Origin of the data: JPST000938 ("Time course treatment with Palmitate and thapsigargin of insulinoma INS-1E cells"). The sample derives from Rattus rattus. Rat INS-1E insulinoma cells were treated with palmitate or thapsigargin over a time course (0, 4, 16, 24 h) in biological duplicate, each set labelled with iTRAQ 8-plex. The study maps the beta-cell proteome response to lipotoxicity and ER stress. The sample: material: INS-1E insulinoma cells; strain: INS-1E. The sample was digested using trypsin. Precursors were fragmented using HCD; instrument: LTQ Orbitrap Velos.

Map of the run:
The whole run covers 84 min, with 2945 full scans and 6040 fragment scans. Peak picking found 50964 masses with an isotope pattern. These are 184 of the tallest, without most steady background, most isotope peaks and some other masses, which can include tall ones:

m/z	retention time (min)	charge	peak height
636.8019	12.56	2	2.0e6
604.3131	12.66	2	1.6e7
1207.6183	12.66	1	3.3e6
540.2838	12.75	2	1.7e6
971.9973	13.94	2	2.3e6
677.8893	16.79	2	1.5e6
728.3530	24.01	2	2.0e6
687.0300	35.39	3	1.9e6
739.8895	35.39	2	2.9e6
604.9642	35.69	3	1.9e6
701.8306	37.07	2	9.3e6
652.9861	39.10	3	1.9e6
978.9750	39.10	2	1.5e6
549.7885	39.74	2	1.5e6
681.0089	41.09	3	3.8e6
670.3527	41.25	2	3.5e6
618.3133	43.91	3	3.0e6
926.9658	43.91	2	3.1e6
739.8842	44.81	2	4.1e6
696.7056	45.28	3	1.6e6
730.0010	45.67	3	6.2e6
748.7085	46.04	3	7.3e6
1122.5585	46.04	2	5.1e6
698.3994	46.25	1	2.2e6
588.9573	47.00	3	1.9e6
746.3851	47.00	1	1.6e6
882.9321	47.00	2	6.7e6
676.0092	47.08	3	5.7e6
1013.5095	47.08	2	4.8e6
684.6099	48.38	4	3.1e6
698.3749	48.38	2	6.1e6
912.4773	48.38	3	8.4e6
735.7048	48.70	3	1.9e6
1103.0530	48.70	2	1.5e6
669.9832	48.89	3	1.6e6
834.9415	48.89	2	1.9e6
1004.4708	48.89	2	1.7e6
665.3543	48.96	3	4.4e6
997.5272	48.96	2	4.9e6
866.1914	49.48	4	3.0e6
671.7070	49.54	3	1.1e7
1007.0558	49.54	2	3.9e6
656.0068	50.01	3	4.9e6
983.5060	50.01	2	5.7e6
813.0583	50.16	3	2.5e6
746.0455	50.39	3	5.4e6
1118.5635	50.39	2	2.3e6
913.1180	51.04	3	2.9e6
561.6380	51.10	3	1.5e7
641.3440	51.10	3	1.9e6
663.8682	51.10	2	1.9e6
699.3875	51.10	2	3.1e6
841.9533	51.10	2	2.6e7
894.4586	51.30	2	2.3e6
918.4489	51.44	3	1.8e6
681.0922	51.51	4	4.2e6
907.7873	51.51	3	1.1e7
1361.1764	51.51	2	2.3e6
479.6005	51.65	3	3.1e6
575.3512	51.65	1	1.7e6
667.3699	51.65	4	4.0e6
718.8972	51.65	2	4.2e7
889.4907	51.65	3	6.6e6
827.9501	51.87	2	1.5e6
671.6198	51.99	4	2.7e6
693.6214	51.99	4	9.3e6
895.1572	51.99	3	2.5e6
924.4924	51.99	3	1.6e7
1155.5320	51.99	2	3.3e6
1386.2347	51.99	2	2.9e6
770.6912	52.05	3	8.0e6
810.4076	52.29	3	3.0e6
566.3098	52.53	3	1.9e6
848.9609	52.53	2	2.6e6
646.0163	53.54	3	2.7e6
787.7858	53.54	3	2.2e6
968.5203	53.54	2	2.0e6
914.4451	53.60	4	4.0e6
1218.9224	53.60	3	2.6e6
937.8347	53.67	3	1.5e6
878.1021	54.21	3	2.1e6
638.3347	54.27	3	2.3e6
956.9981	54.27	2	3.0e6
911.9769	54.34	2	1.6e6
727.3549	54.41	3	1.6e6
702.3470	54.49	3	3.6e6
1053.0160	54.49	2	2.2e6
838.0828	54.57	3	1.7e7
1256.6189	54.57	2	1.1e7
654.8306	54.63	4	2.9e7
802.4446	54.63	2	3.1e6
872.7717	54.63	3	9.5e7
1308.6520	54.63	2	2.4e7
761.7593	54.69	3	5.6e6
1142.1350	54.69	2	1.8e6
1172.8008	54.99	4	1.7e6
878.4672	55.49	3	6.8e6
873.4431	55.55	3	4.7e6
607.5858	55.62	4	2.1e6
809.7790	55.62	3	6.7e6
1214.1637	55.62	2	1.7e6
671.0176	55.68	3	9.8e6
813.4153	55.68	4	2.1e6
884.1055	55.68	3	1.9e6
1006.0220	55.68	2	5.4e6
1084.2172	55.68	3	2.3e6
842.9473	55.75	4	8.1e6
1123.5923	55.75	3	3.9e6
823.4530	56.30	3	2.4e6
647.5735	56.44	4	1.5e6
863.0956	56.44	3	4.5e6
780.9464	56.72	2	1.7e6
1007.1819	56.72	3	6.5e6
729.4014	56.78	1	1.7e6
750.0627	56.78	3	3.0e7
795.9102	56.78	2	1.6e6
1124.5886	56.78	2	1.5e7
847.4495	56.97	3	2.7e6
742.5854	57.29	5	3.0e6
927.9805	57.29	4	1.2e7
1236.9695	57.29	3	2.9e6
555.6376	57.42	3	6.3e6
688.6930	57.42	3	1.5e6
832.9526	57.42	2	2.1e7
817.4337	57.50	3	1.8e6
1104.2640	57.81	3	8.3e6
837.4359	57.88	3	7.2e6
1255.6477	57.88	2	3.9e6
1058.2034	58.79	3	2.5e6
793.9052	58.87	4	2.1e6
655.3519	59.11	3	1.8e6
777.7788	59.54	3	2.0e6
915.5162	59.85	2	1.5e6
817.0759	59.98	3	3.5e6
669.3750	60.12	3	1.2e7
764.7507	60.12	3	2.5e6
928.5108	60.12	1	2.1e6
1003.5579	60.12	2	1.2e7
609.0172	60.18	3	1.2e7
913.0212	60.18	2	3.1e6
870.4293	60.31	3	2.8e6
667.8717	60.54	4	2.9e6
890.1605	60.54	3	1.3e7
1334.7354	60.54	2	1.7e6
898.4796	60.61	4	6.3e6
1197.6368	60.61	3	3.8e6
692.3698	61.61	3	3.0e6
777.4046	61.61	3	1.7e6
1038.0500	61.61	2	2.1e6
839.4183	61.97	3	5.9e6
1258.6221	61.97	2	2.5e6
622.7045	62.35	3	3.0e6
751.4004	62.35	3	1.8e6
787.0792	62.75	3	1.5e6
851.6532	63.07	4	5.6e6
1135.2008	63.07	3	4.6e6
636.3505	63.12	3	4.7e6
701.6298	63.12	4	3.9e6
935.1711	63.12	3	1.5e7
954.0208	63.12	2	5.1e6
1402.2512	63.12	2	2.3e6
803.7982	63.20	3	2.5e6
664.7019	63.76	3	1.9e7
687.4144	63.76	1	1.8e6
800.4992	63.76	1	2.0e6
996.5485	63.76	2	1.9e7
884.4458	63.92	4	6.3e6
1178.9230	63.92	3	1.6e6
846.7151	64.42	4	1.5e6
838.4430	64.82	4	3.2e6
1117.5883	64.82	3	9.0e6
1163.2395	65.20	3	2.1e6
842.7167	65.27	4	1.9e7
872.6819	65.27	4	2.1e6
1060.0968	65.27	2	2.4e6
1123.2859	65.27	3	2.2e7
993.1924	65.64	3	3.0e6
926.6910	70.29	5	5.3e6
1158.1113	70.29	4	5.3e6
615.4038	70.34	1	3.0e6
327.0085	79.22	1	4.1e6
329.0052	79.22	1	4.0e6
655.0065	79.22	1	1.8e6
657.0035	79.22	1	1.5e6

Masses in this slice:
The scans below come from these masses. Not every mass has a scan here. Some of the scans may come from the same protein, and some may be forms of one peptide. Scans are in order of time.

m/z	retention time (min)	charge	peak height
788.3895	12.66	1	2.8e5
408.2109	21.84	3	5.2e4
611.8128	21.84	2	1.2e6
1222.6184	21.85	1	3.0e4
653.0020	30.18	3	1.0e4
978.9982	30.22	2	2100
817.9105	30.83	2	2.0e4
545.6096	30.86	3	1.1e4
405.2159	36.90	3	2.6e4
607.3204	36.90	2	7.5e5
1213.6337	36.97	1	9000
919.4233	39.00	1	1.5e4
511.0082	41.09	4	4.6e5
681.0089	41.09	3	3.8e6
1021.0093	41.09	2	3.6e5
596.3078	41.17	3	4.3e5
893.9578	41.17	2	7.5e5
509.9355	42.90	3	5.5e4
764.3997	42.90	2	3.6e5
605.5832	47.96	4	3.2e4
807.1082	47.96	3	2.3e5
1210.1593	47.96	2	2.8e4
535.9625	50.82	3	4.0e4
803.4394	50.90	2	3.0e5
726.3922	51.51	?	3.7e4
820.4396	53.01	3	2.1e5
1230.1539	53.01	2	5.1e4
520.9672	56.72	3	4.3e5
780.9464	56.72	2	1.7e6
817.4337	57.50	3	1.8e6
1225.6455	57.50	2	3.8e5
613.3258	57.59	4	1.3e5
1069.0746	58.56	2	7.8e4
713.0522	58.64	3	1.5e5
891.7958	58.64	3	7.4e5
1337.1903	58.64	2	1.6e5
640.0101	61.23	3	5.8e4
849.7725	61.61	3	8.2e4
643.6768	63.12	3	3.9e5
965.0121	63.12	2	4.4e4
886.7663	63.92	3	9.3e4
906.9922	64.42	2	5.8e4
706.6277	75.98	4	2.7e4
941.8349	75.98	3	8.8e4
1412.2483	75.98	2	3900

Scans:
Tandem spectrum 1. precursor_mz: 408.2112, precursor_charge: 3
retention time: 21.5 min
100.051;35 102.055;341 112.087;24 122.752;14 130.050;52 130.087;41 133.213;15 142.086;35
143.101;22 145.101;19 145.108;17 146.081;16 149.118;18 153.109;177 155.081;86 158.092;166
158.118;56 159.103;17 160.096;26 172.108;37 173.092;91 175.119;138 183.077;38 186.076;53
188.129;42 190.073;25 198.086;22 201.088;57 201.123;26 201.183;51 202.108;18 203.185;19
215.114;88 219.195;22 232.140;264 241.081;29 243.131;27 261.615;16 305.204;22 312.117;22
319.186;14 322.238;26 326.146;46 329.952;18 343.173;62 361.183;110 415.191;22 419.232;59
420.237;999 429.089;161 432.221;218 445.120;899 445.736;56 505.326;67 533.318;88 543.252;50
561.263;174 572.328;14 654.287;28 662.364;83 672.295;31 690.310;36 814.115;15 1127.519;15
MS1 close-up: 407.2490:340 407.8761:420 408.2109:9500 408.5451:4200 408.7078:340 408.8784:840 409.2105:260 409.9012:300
Call: (itraq8)-DLEEAEGR
Confidence in the match: secure, 99%
Runners-up: none
Source protein: Delta-1-pyrroline-5-carboxylate synthase (Aldh18a1, A0A8I6AAN3, Rattus norvegicus)
Peaks accounted for: imm(E) (102.055), imm(R-NH3) (112.087), y1-NH3 (158.092), EA-CO internal (173.092), y1 (175.119), EA-H2O internal (183.077), EA internal (201.088), y2-NH3 (215.114), y2 (232.140), LE internal (243.131), y3-H2O (343.173), y3 (361.183), y4-NH3 (415.191), b1 (420.237), y4 (432.221), a2 (505.326), b2 (533.318), y5-H2O (543.252), y5 (561.263), b3 (662.364), y6-H2O (672.295), y6 (690.310)

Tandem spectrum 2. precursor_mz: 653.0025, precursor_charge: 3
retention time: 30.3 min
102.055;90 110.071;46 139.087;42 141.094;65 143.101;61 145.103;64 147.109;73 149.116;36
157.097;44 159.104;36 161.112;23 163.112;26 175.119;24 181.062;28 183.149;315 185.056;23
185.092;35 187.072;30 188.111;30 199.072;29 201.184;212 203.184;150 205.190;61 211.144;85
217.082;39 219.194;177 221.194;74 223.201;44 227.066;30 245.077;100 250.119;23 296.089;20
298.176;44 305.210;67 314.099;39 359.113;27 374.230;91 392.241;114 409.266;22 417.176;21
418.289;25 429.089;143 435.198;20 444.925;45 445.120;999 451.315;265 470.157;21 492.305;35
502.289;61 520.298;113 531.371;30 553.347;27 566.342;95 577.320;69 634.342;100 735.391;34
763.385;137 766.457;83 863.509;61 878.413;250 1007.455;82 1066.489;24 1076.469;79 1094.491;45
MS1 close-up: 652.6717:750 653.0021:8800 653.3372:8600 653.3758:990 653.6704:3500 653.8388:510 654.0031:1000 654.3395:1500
Call: (itraq8)-SQGGEDESPLSDK(itraq8)
Confidence in the match: secure, 99%
Runners-up: none
Source protein: Repressor of RNA polymerase III transcription MAF1 homolog (Maf1, Q5XIH0, Rattus norvegicus)
Peaks accounted for: imm(E) (102.055), SPL internal (298.176), whole tag (305.210), GGED internal (359.113), b1 (392.241), y1 (451.315), a2 (492.305), b2-H2O (502.289), b2 (520.298), y2 (566.342), b3 (577.320), b4 (634.342), a5 (735.391), b5 (763.385), y4 (766.457), y5 (863.509), b6 (878.413), b7 (1007.455), a8 (1066.489), b8-H2O (1076.469), b8 (1094.491)

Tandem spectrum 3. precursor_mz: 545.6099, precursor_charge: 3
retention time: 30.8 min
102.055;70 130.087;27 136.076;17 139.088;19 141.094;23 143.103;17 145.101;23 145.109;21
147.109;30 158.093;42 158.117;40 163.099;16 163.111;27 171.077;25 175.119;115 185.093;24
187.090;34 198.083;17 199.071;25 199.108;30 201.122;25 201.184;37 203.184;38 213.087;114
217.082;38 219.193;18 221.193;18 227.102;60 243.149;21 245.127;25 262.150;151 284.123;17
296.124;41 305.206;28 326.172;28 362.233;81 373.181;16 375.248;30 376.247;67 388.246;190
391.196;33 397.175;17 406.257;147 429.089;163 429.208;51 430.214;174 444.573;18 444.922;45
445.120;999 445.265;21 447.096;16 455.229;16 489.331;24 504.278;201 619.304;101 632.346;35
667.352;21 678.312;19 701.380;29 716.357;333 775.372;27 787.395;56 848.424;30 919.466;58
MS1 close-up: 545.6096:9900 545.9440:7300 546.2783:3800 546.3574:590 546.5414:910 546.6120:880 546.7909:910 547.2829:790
Call: (itraq8)-TPESEAPDIESR
Confidence in the match: secure, 99%
Runners-up: none
Source protein: Protein phosphatase 1 regulatory subunit 21 (Ppp1r21, F1LYZ8, Rattus norvegicus)
Peaks accounted for: imm(E) (102.055), y1-NH3 (158.093), y1 (175.119), y2-NH3 (245.127), y2 (262.150), APD internal (284.123), PDI internal (326.172), y3-H2O (373.181), y3 (391.196), b1 (406.257), y4 (504.278), y5 (619.304), b4-H2O (701.380), y6 (716.357), y7 (787.395), b5 (848.424), b6 (919.466)

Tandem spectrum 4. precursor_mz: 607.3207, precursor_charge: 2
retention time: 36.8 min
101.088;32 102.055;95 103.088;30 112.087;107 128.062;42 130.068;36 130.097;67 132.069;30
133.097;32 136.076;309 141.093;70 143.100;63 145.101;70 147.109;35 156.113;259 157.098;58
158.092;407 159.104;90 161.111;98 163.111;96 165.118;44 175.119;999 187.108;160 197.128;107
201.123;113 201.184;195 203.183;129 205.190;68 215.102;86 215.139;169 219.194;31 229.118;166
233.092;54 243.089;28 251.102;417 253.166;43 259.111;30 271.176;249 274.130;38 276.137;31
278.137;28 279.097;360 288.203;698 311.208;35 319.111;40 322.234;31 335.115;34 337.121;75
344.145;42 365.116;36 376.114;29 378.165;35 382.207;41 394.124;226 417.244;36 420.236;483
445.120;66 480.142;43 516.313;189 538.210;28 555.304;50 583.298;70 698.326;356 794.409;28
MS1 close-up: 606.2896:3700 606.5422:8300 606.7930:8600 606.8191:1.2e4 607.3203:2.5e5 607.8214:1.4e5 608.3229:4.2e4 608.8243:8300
Call: (itraq8)-DYDVEIR
Confidence in the match: secure, 99%
Runners-up: none
Source protein: Bis(5'-nucleosyl)-tetraphosphatase [asymmetrical] (Nudt2, Q6PEC0, Rattus norvegicus)
Peaks accounted for: imm(E) (102.055), imm(R-NH3) (112.087), imm(Y) (136.076), y1-NH3 (158.092), y1 (175.119), DV-CO internal (187.108), VE-CO internal (201.123), DV internal (215.102), VE internal (229.118), YD-CO internal (251.102), y2-NH3 (271.176), YD internal (279.097), y2 (288.203), DVE internal (344.145), YDV internal (378.165), y3 (417.244), b1 (420.236), y4 (516.313), a2 (555.304), b2 (583.298), b3 (698.326), y6 (794.409)

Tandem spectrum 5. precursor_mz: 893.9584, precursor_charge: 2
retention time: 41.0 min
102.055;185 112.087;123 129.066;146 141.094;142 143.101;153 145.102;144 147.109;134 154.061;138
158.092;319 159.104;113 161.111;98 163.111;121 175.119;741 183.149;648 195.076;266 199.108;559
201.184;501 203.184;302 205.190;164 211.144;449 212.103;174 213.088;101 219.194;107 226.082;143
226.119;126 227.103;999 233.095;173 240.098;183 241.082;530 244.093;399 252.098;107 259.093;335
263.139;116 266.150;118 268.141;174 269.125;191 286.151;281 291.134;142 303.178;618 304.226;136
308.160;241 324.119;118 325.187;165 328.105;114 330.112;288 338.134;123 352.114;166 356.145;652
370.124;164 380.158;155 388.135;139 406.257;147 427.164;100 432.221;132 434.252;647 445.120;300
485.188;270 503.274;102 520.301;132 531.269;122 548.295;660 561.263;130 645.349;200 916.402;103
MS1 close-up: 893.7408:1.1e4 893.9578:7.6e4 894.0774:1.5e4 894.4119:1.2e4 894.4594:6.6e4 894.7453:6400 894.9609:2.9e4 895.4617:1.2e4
Call: (itraq8)-ENPLLPEEEEQR
Confidence in the match: secure, 99%
Runners-up: none
Source protein: Eukaryotic translation initiation factor 4 gamma 2 (Eif4g2, A0ABZ3NNC4, Rattus norvegicus)
Peaks accounted for: imm(E) (102.055), imm(R-NH3) (112.087), y1-NH3 (158.092), y1 (175.119), y2-NH3 (286.151), y2 (303.178), NPL internal (325.187), PEE-H2O internal (338.134), PEE internal (356.145), EEE-H2O internal (370.124), EEE internal (388.135), a1 (406.257), y3 (432.221), b1 (434.252), PEEE internal (485.188), a2 (520.301), b2-NH3 (531.269), b2 (548.295), y4 (561.263), b3 (645.349), y7 (916.402)

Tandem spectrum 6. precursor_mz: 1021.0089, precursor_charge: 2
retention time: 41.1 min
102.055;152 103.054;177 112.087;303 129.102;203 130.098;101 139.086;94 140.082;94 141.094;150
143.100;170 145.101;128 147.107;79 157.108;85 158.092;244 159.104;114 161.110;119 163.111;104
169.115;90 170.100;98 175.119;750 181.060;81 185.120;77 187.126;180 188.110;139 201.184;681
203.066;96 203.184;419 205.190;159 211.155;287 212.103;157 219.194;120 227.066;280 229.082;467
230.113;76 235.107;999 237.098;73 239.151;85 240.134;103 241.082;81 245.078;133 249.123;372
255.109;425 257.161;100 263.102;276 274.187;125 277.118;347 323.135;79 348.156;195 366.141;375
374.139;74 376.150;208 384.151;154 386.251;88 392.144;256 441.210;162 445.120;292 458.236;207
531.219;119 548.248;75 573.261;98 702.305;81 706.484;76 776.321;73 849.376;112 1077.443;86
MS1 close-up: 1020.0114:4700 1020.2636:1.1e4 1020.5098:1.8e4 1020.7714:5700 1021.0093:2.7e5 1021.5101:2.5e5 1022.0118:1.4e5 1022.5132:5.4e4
Call: (ac)-ADFEDRVSDEEK(itraq8)VR
Confidence in the match: secure, 99%
Runners-up: none
Source protein: F-actin-capping protein subunit alpha-1 (Capza1, B2GUZ5, Rattus norvegicus)
Peaks accounted for: imm(E) (102.055), imm(R-NH3) (112.087), y1-H2O (157.108), y1-NH3 (158.092), y1 (175.119), b2 (229.082), y2-NH3 (257.161), y2 (274.187), a3 (348.156), b3 (376.150), y3 (706.484), b6 (776.321), b9 (1077.443)

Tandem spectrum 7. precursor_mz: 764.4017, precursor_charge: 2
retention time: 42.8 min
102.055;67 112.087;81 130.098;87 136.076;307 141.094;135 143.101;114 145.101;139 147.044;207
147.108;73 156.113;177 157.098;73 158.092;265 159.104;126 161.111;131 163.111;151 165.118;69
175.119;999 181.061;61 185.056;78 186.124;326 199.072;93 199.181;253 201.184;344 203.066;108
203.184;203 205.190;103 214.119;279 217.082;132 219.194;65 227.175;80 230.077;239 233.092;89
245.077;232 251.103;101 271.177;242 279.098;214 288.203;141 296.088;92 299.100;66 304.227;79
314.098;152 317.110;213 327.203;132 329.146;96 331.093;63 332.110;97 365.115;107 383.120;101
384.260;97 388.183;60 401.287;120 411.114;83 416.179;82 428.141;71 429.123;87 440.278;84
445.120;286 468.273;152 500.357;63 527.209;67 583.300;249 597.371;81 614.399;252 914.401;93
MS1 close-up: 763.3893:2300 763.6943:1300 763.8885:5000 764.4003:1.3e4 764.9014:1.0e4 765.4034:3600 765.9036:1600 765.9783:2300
Call: (itraq8)-YDESDNVLIR
Confidence in the match: secure, 99%
Runners-up: none
Source protein: Mitochondrial import inner membrane translocase subunit TIM44 (Timm44, O35094, Rattus norvegicus)
Peaks accounted for: imm(E) (102.055), imm(R-NH3) (112.087), imm(Y) (136.076), y1-NH3 (158.092), y1 (175.119), y2-NH3 (271.177), y2 (288.203), SDN-H2O internal (299.100), DES-H2O internal (314.098), SDN internal (317.110), NVL internal (327.203), DNV internal (329.146), DES internal (332.110), y3-NH3 (384.260), y3 (401.287), SDNV internal (416.179), a1 (440.278), b1 (468.273), y4 (500.357), b2 (583.300), y5-NH3 (597.371), y5 (614.399), b5 (914.401)

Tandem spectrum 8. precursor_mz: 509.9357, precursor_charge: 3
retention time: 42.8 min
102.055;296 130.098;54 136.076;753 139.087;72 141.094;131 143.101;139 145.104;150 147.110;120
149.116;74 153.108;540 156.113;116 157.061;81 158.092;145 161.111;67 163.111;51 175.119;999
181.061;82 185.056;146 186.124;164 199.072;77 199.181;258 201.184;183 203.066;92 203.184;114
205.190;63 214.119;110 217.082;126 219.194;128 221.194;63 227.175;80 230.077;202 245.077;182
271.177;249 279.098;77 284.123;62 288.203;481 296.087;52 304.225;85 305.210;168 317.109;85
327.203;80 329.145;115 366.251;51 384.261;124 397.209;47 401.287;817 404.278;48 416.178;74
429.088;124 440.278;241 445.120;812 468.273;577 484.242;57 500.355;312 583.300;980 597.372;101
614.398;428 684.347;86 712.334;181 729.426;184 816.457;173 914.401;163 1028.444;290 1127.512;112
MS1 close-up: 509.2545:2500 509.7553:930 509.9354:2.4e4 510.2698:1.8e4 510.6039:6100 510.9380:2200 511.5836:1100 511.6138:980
The same neutral mass as scan 7, at another charge and at about the same time. Recurring here: that scan's b1, b2, b5, y1, y2, y3, y4 and y5.
Call: (itraq8)-YDESDNVLIR
Confidence in the match: secure, 99%
Runners-up: none
Source protein: Mitochondrial import inner membrane translocase subunit TIM44 (Timm44, O35094, Rattus norvegicus)
Peaks accounted for: imm(E) (102.055), imm(Y) (136.076), y1-NH3 (158.092), y1 (175.119), SD-H2O internal (185.056), NV-CO internal (186.124), ES-H2O internal (199.072), LI-CO internal (199.181), SD internal (203.066), NV internal (214.119), ES internal (217.082), LI internal (227.175), DN internal (230.077), DE internal (245.077), y2-NH3 (271.177), y2 (288.203), whole tag (305.210), SDN internal (317.109), NVL internal (327.203), DNV internal (329.145), y3-NH3 (384.261), y3 (401.287), SDNV internal (416.178), a1 (440.278), b1 (468.273), y4 (500.355), b2 (583.300), y5-NH3 (597.372), y5 (614.398), a3 (684.347), y6 (729.426), y7 (816.457), b5 (914.401), b6 (1028.444), b7 (1127.512)

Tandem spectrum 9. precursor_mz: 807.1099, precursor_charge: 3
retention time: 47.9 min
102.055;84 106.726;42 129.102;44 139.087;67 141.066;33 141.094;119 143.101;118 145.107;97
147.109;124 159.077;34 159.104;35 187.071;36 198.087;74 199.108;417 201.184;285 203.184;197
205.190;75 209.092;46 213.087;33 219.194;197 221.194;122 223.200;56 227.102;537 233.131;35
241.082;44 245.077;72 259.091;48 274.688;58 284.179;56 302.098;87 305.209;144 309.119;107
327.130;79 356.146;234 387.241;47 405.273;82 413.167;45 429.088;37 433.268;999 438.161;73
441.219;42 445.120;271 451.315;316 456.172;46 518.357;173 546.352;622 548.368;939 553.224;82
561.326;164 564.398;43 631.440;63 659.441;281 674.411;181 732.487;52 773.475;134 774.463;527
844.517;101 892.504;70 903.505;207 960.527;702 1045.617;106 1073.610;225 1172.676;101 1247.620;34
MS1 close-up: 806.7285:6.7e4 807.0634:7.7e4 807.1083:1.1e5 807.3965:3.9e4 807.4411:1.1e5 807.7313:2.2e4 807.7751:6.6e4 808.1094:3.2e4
Call: (itraq8)-QLIDEGIVPEEGGTEPK(itraq8)
Confidence in the match: secure, 99%
Runners-up: none
Source protein: Zc3hc1 protein (Zc3hc1, B2RYM6, Rattus norvegicus)
Peaks accounted for: imm(E) (102.055), GT-H2O internal (141.066), GT internal (159.077), EG internal (187.071), PE-CO internal (199.108), PE-H2O internal (209.092), PE internal (227.102), EE-H2O internal (241.082), DE internal (245.077), EE internal (259.091), y2^2+ (274.688), DEG internal (302.098), whole tag (305.209), PEE internal (356.146), a1 (405.273), PEEG internal (413.167), b1 (433.268), y1 (451.315), a2 (518.357), b2 (546.352), y2 (548.368), a3 (631.440), b3 (659.441), b4 (774.463), y6 (892.504), b5 (903.505), b6 (960.527), a7 (1045.617), b7 (1073.610), b8 (1172.676)

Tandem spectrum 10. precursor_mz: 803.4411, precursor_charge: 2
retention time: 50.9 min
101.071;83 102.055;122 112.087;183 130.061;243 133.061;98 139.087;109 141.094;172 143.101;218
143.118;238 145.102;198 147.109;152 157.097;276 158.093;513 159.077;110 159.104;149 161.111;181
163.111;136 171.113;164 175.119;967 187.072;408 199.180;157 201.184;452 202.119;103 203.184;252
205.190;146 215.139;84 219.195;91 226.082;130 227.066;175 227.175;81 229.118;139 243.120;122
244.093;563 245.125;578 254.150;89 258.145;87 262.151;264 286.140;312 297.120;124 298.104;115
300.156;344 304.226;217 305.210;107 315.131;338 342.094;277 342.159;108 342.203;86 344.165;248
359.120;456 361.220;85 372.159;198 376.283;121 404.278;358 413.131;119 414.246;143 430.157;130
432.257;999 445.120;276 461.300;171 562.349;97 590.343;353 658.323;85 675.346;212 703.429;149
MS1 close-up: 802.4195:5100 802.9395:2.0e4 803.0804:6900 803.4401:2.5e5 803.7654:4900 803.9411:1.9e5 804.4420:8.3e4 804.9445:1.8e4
Call: (itraq8)-VGELLDQDAVSR
Confidence in the match: secure, 99%
Runners-up: none
Source protein: ADP-ribosylhydrolase ARH3 (Adprs, F7FP45, Rattus norvegicus)
Peaks accounted for: imm(Q) (101.071), imm(E) (102.055), imm(R-NH3) (112.087), y1-NH3 (158.093), y1 (175.119), y2-NH3 (245.125), AVS internal (258.145), y2 (262.151), DAV internal (286.140), GEL internal (300.156), whole tag (305.210), QDA internal (315.131), LLD internal (342.203), DQD internal (359.120), y3 (361.220), a1 (376.283), b1 (404.278), y4-H2O (414.246), DQDA internal (430.157), y4 (432.257), b2 (461.300), a3 (562.349), b3 (590.343), y6-NH3 (658.323), y6 (675.346), b4 (703.429)

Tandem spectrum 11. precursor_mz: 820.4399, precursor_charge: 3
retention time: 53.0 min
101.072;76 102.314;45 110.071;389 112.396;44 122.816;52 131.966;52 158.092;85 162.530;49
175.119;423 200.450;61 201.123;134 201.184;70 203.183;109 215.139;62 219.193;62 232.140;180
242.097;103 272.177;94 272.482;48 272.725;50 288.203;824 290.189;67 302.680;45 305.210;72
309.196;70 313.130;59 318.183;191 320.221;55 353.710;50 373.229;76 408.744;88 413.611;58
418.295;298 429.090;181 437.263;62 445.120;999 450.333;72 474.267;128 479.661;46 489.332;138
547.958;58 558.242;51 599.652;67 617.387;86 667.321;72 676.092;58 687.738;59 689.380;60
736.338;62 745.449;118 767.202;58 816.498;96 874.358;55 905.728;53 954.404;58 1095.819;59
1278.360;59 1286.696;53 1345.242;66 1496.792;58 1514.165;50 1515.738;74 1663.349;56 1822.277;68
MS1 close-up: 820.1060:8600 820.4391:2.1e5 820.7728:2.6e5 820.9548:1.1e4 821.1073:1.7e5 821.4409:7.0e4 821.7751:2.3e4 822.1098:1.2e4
Call: (itraq8)-LAQQAGATGVVNIDEVDLEGR
Confidence in the match: probable, 90%
Runners-up: none
Source protein: Lamin B2 (Lmnb2, D3ZLC1, Rattus norvegicus)
Peaks accounted for: imm(Q) (101.072), y1-NH3 (158.092), y1 (175.119), y2 (232.140), whole tag (305.210), b1 (418.295), y4 (474.267), b2 (489.332), b3 (617.387), b4 (745.449), b5 (816.498)

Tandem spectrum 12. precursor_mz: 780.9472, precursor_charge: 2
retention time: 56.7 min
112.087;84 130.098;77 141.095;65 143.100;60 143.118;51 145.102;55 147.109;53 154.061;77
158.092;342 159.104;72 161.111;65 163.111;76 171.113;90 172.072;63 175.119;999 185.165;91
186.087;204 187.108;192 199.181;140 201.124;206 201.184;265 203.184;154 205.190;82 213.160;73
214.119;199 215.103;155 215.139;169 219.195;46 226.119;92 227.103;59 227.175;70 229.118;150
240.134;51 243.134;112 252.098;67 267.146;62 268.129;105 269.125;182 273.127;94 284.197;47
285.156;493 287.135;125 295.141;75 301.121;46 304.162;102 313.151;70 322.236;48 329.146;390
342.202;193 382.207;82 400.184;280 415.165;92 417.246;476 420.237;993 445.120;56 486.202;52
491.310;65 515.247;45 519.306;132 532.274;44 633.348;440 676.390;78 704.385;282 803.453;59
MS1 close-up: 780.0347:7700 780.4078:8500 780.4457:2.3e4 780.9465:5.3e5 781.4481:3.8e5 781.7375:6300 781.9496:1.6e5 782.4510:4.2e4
Call: (itraq8)-DVNAVLIDLER
Confidence in the match: secure, 99%
Runners-up: none
Source protein: Double-stranded RNA-specific adenosine deaminase (Adar, P55266, Rattus norvegicus)
Peaks accounted for: imm(R-NH3) (112.087), AV-CO internal (143.118), y1-NH3 (158.092), AV internal (171.113), y1 (175.119), VL-CO internal (185.165), NA internal (186.087), LI-CO internal (199.181), ID-CO internal (201.124), VL internal (213.160), VN internal (214.119), LE-CO internal (215.139), LI internal (227.175), ID internal (229.118), LE internal (243.134), AVL internal (284.197), VNA internal (285.156), y2-NH3 (287.135), y2 (304.162), LID internal (342.202), y3 (417.246), b1 (420.237), a2 (491.310), y4-NH3 (515.247), b2 (519.306), y4 (532.274), b3 (633.348), a4 (676.390), b4 (704.385), b5 (803.453)

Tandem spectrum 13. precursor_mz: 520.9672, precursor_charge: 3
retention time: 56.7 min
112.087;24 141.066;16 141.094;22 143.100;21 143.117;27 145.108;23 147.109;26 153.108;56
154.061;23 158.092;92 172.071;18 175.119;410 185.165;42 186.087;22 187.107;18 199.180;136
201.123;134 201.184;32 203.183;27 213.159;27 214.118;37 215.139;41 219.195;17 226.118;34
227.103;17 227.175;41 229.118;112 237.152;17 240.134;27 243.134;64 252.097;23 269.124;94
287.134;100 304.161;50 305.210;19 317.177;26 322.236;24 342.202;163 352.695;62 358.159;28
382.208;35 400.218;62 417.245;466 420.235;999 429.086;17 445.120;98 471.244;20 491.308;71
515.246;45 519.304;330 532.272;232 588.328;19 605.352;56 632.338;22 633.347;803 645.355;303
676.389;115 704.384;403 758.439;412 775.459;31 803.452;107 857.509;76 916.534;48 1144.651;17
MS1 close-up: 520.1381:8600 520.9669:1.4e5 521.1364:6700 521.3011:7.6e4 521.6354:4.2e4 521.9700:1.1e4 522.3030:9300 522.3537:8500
Same neutral mass as scan 12, in a different charge state and at about the same time. Recurring here: that scan's b2, b3, b4, b5, y1, y2, y3 and y4.
Call: (itraq8)-DVNAVLIDLER
Confidence in the match: secure, 99%
Runners-up: none
Source protein: Double-stranded RNA-specific adenosine deaminase (Adar, P55266, Rattus norvegicus)
Peaks accounted for: imm(R-NH3) (112.087), y1-NH3 (158.092), y1 (175.119), VL-CO internal (185.165), NA internal (186.087), LI-CO internal (199.180), ID-CO internal (201.123), VL internal (213.159), VN internal (214.118), LE-CO internal (215.139), LI internal (227.175), ID internal (229.118), LE internal (243.134), y2-NH3 (287.134), y2 (304.161), whole tag (305.210), LID internal (342.202), DLE internal (358.159), y3-NH3 (400.218), y3 (417.245), b1 (420.235), IDLE internal (471.244), a2 (491.308), y4-NH3 (515.246), b2 (519.304), y4 (532.272), a3 (605.352), b3 (633.347), y5 (645.355), a4 (676.389), b4 (704.384), y6 (758.439), a5 (775.459), b5 (803.452), y7 (857.509), b6 (916.534), b8 (1144.651)

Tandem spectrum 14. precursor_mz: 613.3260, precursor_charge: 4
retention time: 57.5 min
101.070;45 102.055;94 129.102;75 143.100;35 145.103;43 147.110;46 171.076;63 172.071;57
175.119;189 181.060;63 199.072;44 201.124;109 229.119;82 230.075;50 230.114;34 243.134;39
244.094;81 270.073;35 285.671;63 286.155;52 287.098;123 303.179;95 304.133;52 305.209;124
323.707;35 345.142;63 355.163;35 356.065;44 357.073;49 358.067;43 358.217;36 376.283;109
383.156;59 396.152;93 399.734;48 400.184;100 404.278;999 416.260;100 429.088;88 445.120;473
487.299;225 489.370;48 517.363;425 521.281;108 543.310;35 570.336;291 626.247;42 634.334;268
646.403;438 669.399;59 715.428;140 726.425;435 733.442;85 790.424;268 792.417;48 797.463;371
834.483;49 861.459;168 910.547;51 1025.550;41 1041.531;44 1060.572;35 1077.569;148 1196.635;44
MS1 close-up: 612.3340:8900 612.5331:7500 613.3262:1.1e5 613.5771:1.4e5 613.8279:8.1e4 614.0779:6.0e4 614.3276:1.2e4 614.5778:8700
Call: (itraq8)-VIESTQDLGNDLAGVM(ox)ALQR
Confidence in the match: secure, 99%
Runners-up: none
Source protein: Spectrin beta chain (Sptbn1, A6JQC5, Rattus norvegicus)
Peaks accounted for: imm(Q) (101.070), imm(E) (102.055), GN internal (172.071), y1 (175.119), DL-CO internal (201.124), DL internal (229.119), ND internal (230.075), TQ internal (230.114), IE internal (243.134), QD internal (244.094), y2-NH3 (286.155), GND internal (287.098), y2 (303.179), GVM(ox) internal (304.133), whole tag (305.209), TQD internal (345.142), a1 (376.283), DLGN internal (400.184), b1 (404.278), y3 (416.260), y4 (487.299), a2 (489.370), b2 (517.363), y5-CH4SO (570.336), y5 (634.334), b3 (646.403), y6-CH4SO (669.399), b4-H2O (715.428), y7-CH4SO (726.425), b4 (733.442), y7 (790.424), y8-CH4SO (797.463), b5 (834.483), y8 (861.459), y9-CH4SO (910.547), b7 (1077.569), y12-CH4SO (1196.635)

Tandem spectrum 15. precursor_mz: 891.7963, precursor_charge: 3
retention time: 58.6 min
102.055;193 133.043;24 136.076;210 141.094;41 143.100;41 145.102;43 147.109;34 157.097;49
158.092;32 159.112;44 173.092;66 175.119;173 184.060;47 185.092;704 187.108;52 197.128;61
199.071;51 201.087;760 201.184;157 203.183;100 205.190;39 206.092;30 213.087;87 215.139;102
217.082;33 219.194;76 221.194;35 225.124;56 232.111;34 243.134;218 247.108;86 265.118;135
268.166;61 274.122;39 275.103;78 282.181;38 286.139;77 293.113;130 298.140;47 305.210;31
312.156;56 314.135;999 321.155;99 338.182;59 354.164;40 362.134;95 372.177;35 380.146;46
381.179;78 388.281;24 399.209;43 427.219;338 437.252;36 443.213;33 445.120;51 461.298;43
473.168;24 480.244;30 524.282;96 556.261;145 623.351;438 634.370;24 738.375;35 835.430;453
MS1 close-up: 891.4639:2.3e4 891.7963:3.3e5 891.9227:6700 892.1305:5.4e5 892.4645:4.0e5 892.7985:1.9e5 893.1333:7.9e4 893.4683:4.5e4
Call: (ac)-AAELEYESVLC(cam)VK(itraq8)PDVSVYR
Confidence in the match: secure, 99%
Runners-up: none
Source protein: Adaptin ear-binding coat-associated protein 1 (Necap1, P69682, Rattus norvegicus)
Peaks accounted for: imm(E) (102.055), imm(C(cam)) (133.043), imm(Y) (136.076), a2 (157.097), y1-NH3 (158.092), SV-CO internal (159.112), AE-CO internal (173.092), y1 (175.119), b2 (185.092), SV internal (187.108), ES-H2O internal (199.071), AE internal (201.087), PD internal (213.087), EL-CO internal (215.139), ES internal (217.082), EL-H2O internal (225.124), EL internal (243.134), EY-CO internal (265.118), LC(cam) internal (274.122), EY-H2O internal (275.103), a3 (286.139), EY internal (293.113), whole tag (305.210), PDV internal (312.156), b3 (314.135), y2-NH3 (321.155), y2 (338.182), ELE-H2O internal (354.164), YES-H2O internal (362.134), ELE internal (372.177), YES internal (380.146), b4 (427.219), y3 (437.252), AELE internal (443.213), y4 (524.282), b5 (556.261), y5 (623.351), y8^2+ (634.370), y6 (738.375), y7 (835.430)

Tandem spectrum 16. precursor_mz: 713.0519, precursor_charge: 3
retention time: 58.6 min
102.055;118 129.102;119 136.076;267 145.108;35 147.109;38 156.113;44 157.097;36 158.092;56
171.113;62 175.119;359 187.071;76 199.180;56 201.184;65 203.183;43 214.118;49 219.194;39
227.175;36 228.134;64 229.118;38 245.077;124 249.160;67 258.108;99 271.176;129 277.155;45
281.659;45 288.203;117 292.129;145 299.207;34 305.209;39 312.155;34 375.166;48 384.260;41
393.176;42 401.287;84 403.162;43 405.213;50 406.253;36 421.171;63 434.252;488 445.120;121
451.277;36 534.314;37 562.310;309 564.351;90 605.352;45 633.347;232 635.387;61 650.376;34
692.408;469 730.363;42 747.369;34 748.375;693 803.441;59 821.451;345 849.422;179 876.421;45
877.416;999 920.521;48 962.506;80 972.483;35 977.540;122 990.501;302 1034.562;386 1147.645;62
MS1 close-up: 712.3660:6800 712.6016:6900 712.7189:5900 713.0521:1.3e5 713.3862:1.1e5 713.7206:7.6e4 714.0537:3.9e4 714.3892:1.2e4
Call: (itraq8)-EQADELLGGVEGAYILR
Confidence in the match: secure, 99%
Runners-up: none
Source protein: Chimaerin (Chn2, A6K0U4, Rattus norvegicus)
Peaks accounted for: imm(E) (102.055), GV-CO internal (129.102), imm(Y) (136.076), GV internal (157.097), y1-NH3 (158.092), LG internal (171.113), y1 (175.119), AD internal (187.071), LL-CO internal (199.180), GGV internal (214.118), LL internal (227.175), LGG internal (228.134), VE internal (229.118), DE internal (245.077), YI-CO internal (249.160), EGA internal (258.108), y2-NH3 (271.176), YI internal (277.155), y2 (288.203), GAY internal (292.129), whole tag (305.209), y3-NH3 (384.260), y3 (401.287), GAYI internal (405.213), EGAY internal (421.171), b1 (434.252), a2 (534.314), b2 (562.310), y4 (564.351), a3 (605.352), b3 (633.347), y5 (635.387), y6 (692.408), b4-H2O (730.363), b4 (748.375), y7-H2O (803.441), y7 (821.451), a5 (849.422), b5 (877.416), y8 (920.521), a6 (962.506), y9 (977.540), b6 (990.501), y10 (1034.562), y11 (1147.645)

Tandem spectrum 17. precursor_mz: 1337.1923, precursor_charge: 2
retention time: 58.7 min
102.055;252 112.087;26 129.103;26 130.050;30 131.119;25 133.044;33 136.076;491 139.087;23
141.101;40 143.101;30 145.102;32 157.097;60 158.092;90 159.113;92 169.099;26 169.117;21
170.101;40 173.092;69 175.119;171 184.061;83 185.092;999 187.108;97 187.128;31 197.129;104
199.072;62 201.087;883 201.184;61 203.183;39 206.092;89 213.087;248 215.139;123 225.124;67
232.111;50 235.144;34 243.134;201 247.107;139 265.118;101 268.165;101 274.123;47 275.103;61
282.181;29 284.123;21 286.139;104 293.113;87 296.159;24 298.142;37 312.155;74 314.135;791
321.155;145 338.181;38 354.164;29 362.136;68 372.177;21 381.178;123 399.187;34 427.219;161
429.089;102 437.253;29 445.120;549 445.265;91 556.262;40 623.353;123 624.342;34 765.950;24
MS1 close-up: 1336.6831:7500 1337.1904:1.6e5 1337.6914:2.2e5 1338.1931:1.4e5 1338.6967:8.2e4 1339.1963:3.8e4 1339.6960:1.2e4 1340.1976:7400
The same neutral mass as scan 15, at another charge and at about the same time. Recurring here: that scan's b2, b3, b4, b5, y1, y2, y3 and y5.
Call: (ac)-AAELEYESVLC(cam)VK(itraq8)PDVSVYR
Confidence in the match: probable, 90%
Runners-up: none
Source protein: Adaptin ear-binding coat-associated protein 1 (Necap1, P69682, Rattus norvegicus)
Peaks accounted for: imm(E) (102.055), imm(R-NH3) (112.087), imm(C(cam)) (133.044), imm(Y) (136.076), a2 (157.097), y1-NH3 (158.092), SV-CO internal (159.113), SV-H2O internal (169.099), AE-CO internal (173.092), y1 (175.119), b2 (185.092), SV internal (187.108), AE internal (201.087), PD internal (213.087), EL-CO internal (215.139), EL-H2O internal (225.124), EL internal (243.134), EY-CO internal (265.118), LC(cam) internal (274.123), EY-H2O internal (275.103), a3 (286.139), EY internal (293.113), PDV internal (312.155), b3 (314.135), y2-NH3 (321.155), y2 (338.181), ELE-H2O internal (354.164), ELE internal (372.177), PDVS internal (399.187), b4 (427.219), y3 (437.253), b5 (556.262), y5 (623.353)

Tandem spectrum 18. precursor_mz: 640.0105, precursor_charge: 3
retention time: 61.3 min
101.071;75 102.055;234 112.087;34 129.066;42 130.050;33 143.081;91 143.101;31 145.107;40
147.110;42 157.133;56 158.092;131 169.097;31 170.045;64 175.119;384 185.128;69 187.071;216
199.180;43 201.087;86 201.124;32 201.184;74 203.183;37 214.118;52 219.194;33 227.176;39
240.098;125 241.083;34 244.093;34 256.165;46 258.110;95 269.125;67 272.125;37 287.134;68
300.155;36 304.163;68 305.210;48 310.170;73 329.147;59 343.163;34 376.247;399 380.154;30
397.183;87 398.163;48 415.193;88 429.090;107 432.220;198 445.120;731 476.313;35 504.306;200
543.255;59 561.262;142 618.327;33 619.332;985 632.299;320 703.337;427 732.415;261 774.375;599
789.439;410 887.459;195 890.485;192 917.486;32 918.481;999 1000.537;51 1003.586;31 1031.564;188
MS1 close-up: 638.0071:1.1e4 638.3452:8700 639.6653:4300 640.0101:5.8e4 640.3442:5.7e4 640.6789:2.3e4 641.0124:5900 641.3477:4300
Call: (itraq8)-AQDLGELLAAAEQER
Confidence in the match: secure, 99%
Runners-up: none
Source protein: Leucine rich repeat containing 45 (Lrrc45, A0A0G2K878, Rattus norvegicus)
Peaks accounted for: imm(Q) (101.071), imm(E) (102.055), imm(R-NH3) (112.087), AA internal (143.081), LA-CO internal (157.133), y1-NH3 (158.092), y1 (175.119), LA internal (185.128), GE internal (187.071), LL-CO internal (199.180), AE internal (201.087), AAA internal (214.118), LL internal (227.176), EQ-H2O internal (240.098), QD internal (244.093), LAA internal (256.165), EQ internal (258.110), y4-H2O^2+ (272.125), y2-NH3 (287.134), LGE internal (300.155), y2 (304.163), whole tag (305.210), AEQ internal (329.147), y6-H2O^2+ (343.163), b1 (376.247), y3-NH3 (415.193), y3 (432.220), a2 (476.313), b2 (504.306), y4-H2O (543.255), y4 (561.262), b3 (619.332), y5 (632.299), y6 (703.337), b4 (732.415), y7 (774.375), b5 (789.439), y8 (887.459), a6 (890.485), b6 (918.481), y9 (1000.537), b7 (1031.564)

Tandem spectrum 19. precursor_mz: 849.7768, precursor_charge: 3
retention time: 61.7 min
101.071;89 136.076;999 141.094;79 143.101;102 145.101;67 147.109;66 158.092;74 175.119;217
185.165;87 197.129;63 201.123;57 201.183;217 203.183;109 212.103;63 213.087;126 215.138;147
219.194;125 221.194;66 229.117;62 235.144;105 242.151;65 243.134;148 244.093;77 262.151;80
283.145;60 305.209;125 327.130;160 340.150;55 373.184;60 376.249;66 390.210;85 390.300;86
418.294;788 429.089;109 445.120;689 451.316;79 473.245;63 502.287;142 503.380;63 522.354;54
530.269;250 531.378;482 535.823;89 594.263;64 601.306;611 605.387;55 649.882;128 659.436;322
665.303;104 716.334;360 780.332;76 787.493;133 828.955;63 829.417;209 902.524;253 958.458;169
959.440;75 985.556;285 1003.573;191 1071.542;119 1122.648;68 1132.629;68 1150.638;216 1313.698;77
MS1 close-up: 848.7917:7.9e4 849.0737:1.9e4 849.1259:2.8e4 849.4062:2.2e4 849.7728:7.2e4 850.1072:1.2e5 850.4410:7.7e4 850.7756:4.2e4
Call: (itraq8)-LLQQDTFYVIELDAGM(ox)QSR
Confidence in the match: secure, 99%
Runners-up: none
Source protein: Kalirin (Kalrn, P97924, Rattus norvegicus)
Peaks accounted for: imm(Q) (101.071), imm(Y) (136.076), y1-NH3 (158.092), y1 (175.119), LD-CO internal (201.123), IE-CO internal (215.138), LD internal (229.117), LQ internal (242.151), IE internal (243.134), QD internal (244.093), y2 (262.151), whole tag (305.209), y3-NH3 (373.184), y3 (390.210), a1 (390.300), b1 (418.294), y4-CH4SO (473.245), a2 (503.380), y5-CH4SO (530.269), b2 (531.378), y5 (594.263), y6-CH4SO (601.306), b3 (659.436), y6 (665.303), y7-CH4SO (716.334), y7 (780.332), b4 (787.493), y8-CH4SO (829.417), b5 (902.524), y9-CH4SO (958.458), b6-H2O (985.556), b6 (1003.573), y10-CH4SO (1071.542), a7 (1122.648), b7-H2O (1132.629), b7 (1150.638), b8 (1313.698)

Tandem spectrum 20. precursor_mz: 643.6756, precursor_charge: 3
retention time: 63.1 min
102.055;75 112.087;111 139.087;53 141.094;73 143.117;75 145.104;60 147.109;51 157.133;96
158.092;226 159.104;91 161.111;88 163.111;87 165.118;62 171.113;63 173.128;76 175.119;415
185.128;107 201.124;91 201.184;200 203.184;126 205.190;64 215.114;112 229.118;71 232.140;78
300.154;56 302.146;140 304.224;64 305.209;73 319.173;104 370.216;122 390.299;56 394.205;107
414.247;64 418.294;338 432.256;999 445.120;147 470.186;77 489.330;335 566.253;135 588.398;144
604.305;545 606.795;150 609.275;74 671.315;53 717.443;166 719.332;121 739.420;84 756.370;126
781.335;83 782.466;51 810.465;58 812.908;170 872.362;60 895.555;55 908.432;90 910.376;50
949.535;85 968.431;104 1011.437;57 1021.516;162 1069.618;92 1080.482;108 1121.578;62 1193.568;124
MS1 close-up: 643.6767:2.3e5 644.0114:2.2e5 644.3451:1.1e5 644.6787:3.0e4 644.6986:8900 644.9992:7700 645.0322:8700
Call: (itraq8)-LAVEALSSLDGDLSGR, carrying a sodium ion in place of a proton (+21.982 Da) at an undetermined site
Confidence in the match: probable, 90%
Runners-up: none
Source protein: Creatine kinase B-type (Ckb, P07335, Rattus norvegicus)
Peaks accounted for: imm(R-NH3) (112.087), AV-CO internal (143.117), AL-CO internal (157.133), y1-NH3 (158.092), AV internal (171.113), LS-CO internal (173.128), y1 (175.119), AL internal (185.128), LS internal (201.124), y2-NH3 (215.114), LD internal (229.118), y2 (232.140), y3-NH3 (302.146), whole tag (305.209), y3 (319.173), a1 (390.299), y4-H2O (414.247), b1 (418.294), y4 (432.256), b2 (489.330), b3 (588.398), y6 (604.305), y13^2+ (671.315), y7 (719.332), b4 (739.420), y15^2+ (756.370), a5 (782.466), b5 (810.465)

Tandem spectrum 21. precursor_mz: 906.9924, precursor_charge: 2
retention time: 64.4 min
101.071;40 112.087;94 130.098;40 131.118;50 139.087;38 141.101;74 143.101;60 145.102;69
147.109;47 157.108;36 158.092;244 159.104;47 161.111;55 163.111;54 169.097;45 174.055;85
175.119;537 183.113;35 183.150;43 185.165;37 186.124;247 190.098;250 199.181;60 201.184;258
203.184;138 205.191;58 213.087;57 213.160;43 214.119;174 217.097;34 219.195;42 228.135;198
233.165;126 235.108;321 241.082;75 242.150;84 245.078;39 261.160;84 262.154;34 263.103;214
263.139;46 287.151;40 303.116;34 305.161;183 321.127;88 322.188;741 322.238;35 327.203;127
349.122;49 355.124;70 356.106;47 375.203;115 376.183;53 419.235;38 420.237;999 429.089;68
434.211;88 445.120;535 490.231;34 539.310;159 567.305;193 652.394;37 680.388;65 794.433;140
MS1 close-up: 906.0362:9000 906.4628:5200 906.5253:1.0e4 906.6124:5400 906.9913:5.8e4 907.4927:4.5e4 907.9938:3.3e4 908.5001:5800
Call: (itraq8)-DFINVILQEDFR
Confidence in the match: secure, 99%
Runners-up: none
Source protein: Kalirin (Kalrn, P97924, Rattus norvegicus)
Peaks accounted for: imm(Q) (101.071), imm(R-NH3) (112.087), y1-H2O (157.108), y1-NH3 (158.092), y1 (175.119), y2-NH3 (305.161), y2 (322.188), INV internal (327.203), FIN internal (375.203), b1 (420.237), a2 (539.310), b2 (567.305), a3 (652.394), b3 (680.388), b4 (794.433)

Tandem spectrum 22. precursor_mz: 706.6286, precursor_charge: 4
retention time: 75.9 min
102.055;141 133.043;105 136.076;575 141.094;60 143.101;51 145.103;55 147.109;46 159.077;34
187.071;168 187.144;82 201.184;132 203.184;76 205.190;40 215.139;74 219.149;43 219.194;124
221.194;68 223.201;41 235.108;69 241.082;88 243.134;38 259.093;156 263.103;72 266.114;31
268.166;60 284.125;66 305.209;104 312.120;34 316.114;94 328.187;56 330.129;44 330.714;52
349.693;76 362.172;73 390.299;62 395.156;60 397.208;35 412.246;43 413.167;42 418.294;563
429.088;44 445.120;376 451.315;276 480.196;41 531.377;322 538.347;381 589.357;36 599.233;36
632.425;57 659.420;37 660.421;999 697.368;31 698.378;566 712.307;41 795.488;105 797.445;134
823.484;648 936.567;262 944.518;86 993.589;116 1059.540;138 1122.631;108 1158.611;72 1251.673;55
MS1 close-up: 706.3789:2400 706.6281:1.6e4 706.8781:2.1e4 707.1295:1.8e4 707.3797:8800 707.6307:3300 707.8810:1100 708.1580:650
Call: (itraq8)-IIEYIGEEEATLVDFVC(cam)SK(itraq8)
Confidence in the match: secure, 99%
Runners-up: none
Source protein: RNA-binding protein 25 (Rbm25, A0A8I6GMR5, Rattus norvegicus)
Peaks accounted for: imm(E) (102.055), imm(C(cam)) (133.043), imm(Y) (136.076), GE-CO internal (159.077), GE internal (187.071), TL-CO internal (187.144), TL internal (215.139), DF-CO internal (235.108), EE-H2O internal (241.082), IE internal (243.134), EE internal (259.093), DF internal (263.103), whole tag (305.209), EEA-H2O internal (312.120), GEE internal (316.114), LVD internal (328.187), EEA internal (330.129), y3^2+ (349.693), VDF internal (362.172), a1 (390.299), b1 (418.294), y1 (451.315), b2 (531.377), y2 (538.347), a3 (632.425), b3 (660.421), y3 (698.378), a4 (795.488), y4 (797.445), b4 (823.484), b5 (936.567), y5 (944.518), b6 (993.589), y6 (1059.540), b7 (1122.631), y7 (1158.611), b8 (1251.673)

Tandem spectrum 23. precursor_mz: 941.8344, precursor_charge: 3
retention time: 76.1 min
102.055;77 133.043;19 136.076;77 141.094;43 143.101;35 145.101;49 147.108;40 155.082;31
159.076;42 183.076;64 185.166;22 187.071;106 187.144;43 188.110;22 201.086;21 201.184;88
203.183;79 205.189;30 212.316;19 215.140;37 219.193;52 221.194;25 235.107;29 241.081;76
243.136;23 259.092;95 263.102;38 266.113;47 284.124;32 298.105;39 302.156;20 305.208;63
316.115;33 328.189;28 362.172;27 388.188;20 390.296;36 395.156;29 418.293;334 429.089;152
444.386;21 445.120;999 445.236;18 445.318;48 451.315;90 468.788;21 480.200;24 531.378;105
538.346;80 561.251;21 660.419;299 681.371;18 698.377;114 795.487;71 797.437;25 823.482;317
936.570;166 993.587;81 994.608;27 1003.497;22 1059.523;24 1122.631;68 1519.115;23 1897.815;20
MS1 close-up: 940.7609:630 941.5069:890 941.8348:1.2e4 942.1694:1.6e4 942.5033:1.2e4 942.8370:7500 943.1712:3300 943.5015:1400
The same neutral mass as scan 22, in a different charge state and at about the same time. The peaks in common include that scan's b4, b5, b6, b7, y1, y2, y3 and y4.
Call: (itraq8)-IIEYIGEEEATLVDFVC(cam)SK(itraq8)
Confidence in the match: secure, 99%
Runners-up: none
Source protein: RNA-binding protein 25 (Rbm25, A0A8I6GMR5, Rattus norvegicus)
Peaks accounted for: imm(E) (102.055), imm(C(cam)) (133.043), imm(Y) (136.076), GEE-H2O internal (298.105), whole tag (305.208), GEE internal (316.115), LVD internal (328.189), VDF internal (362.172), a1 (390.296), b1 (418.293), y1 (451.315), b2 (531.378), y2 (538.346), b3 (660.419), y3 (698.377), a4 (795.487), y4 (797.437), b4 (823.482), b5 (936.570), b6 (993.587), b7 (1122.631)

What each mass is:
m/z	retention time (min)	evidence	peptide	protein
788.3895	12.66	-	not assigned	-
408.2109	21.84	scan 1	(itraq8)-DLEEAEGR	Aldh18a1
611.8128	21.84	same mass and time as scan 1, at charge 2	(itraq8)-DLEEAEGR	Aldh18a1
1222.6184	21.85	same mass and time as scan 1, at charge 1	(itraq8)-DLEEAEGR	Aldh18a1
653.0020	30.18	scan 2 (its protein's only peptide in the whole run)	(itraq8)-SQGGEDESPLSDK(itraq8)	Maf1 (rests on one peptide)
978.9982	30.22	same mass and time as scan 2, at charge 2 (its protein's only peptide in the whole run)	(itraq8)-SQGGEDESPLSDK(itraq8)	Maf1 (rests on one peptide)
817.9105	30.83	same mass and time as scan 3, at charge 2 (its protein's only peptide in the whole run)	(itraq8)-TPESEAPDIESR	Ppp1r21 (rests on one peptide)
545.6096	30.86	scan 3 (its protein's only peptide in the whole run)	(itraq8)-TPESEAPDIESR	Ppp1r21 (rests on one peptide)
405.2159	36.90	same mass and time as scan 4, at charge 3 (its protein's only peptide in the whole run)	(itraq8)-DYDVEIR	Nudt2 (rests on one peptide)
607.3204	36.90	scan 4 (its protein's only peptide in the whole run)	(itraq8)-DYDVEIR	Nudt2 (rests on one peptide)
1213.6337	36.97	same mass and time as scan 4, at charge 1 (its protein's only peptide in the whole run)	(itraq8)-DYDVEIR	Nudt2 (rests on one peptide)
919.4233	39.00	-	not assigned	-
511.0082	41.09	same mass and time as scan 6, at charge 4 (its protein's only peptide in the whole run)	(ac)-ADFEDRVSDEEK(itraq8)VR	Capza1 (rests on one peptide)
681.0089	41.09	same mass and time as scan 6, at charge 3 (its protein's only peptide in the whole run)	(ac)-ADFEDRVSDEEK(itraq8)VR	Capza1 (rests on one peptide)
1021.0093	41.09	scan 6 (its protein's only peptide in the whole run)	(ac)-ADFEDRVSDEEK(itraq8)VR	Capza1 (rests on one peptide)
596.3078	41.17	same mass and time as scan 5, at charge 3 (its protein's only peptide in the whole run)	(itraq8)-ENPLLPEEEEQR	Eif4g2 (rests on one peptide)
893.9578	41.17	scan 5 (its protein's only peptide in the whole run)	(itraq8)-ENPLLPEEEEQR	Eif4g2 (rests on one peptide)
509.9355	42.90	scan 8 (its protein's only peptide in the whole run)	(itraq8)-YDESDNVLIR	Timm44 (rests on one peptide)
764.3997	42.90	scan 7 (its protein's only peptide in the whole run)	(itraq8)-YDESDNVLIR	Timm44 (rests on one peptide)
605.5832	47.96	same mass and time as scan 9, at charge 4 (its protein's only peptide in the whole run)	(itraq8)-QLIDEGIVPEEGGTEPK(itraq8)	Zc3hc1 (rests on one peptide)
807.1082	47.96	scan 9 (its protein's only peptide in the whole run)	(itraq8)-QLIDEGIVPEEGGTEPK(itraq8)	Zc3hc1 (rests on one peptide)
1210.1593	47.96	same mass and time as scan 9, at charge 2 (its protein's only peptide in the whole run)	(itraq8)-QLIDEGIVPEEGGTEPK(itraq8)	Zc3hc1 (rests on one peptide)
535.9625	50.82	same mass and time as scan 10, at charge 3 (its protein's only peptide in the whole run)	(itraq8)-VGELLDQDAVSR	Adprs (rests on one peptide)
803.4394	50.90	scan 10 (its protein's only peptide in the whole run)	(itraq8)-VGELLDQDAVSR	Adprs (rests on one peptide)
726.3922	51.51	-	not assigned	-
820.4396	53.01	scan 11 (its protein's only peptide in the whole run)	(itraq8)-LAQQAGATGVVNIDEVDLEGR	Lmnb2 (rests on one peptide)
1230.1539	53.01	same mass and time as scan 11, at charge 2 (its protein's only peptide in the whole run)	(itraq8)-LAQQAGATGVVNIDEVDLEGR	Lmnb2 (rests on one peptide)
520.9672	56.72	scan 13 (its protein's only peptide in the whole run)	(itraq8)-DVNAVLIDLER	Adar (rests on one peptide)
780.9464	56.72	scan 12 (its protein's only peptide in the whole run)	(itraq8)-DVNAVLIDLER	Adar (rests on one peptide)
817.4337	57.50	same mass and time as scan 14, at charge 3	(itraq8)-VIESTQDLGNDLAGVM(ox)ALQR	Sptbn1
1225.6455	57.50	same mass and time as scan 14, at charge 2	(itraq8)-VIESTQDLGNDLAGVM(ox)ALQR	Sptbn1
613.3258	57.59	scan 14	(itraq8)-VIESTQDLGNDLAGVM(ox)ALQR	Sptbn1
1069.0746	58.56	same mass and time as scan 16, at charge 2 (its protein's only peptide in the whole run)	(itraq8)-EQADELLGGVEGAYILR	Chn2 (rests on one peptide)
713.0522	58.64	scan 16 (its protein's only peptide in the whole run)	(itraq8)-EQADELLGGVEGAYILR	Chn2 (rests on one peptide)
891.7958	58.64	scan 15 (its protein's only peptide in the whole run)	(ac)-AAELEYESVLC(cam)VK(itraq8)PDVSVYR	Necap1 (rests on one peptide)
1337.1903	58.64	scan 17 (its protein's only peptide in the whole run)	(ac)-AAELEYESVLC(cam)VK(itraq8)PDVSVYR	Necap1 (rests on one peptide)
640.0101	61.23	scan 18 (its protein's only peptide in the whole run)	(itraq8)-AQDLGELLAAAEQER	Lrrc45 (rests on one peptide)
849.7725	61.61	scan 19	(itraq8)-LLQQDTFYVIELDAGM(ox)QSR	Kalrn
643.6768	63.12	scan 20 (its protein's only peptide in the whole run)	(itraq8)-LAVEALSSLDGDLSGR + a sodium ion in place of a proton (+21.982 Da) (site open)	Ckb (rests on one peptide)
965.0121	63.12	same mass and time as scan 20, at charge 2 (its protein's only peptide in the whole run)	(itraq8)-LAVEALSSLDGDLSGR + a sodium ion in place of a proton (+21.982 Da) (site open)	Ckb (rests on one peptide)
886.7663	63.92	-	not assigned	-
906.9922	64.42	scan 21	(itraq8)-DFINVILQEDFR	Kalrn
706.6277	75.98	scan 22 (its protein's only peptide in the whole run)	(itraq8)-IIEYIGEEEATLVDFVC(cam)SK(itraq8)	Rbm25 (rests on one peptide)
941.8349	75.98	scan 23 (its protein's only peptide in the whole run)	(itraq8)-IIEYIGEEEATLVDFVC(cam)SK(itraq8)	Rbm25 (rests on one peptide)
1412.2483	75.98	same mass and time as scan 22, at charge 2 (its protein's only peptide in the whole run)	(itraq8)-IIEYIGEEEATLVDFVC(cam)SK(itraq8)	Rbm25 (rests on one peptide)

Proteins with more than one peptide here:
- Scans 19 and 21: 2 peptides of Kalirin (Kalrn, P97924, Rattus norvegicus). These scans cover residues 2095-2113 and 2886-2897 of its 2959 residues.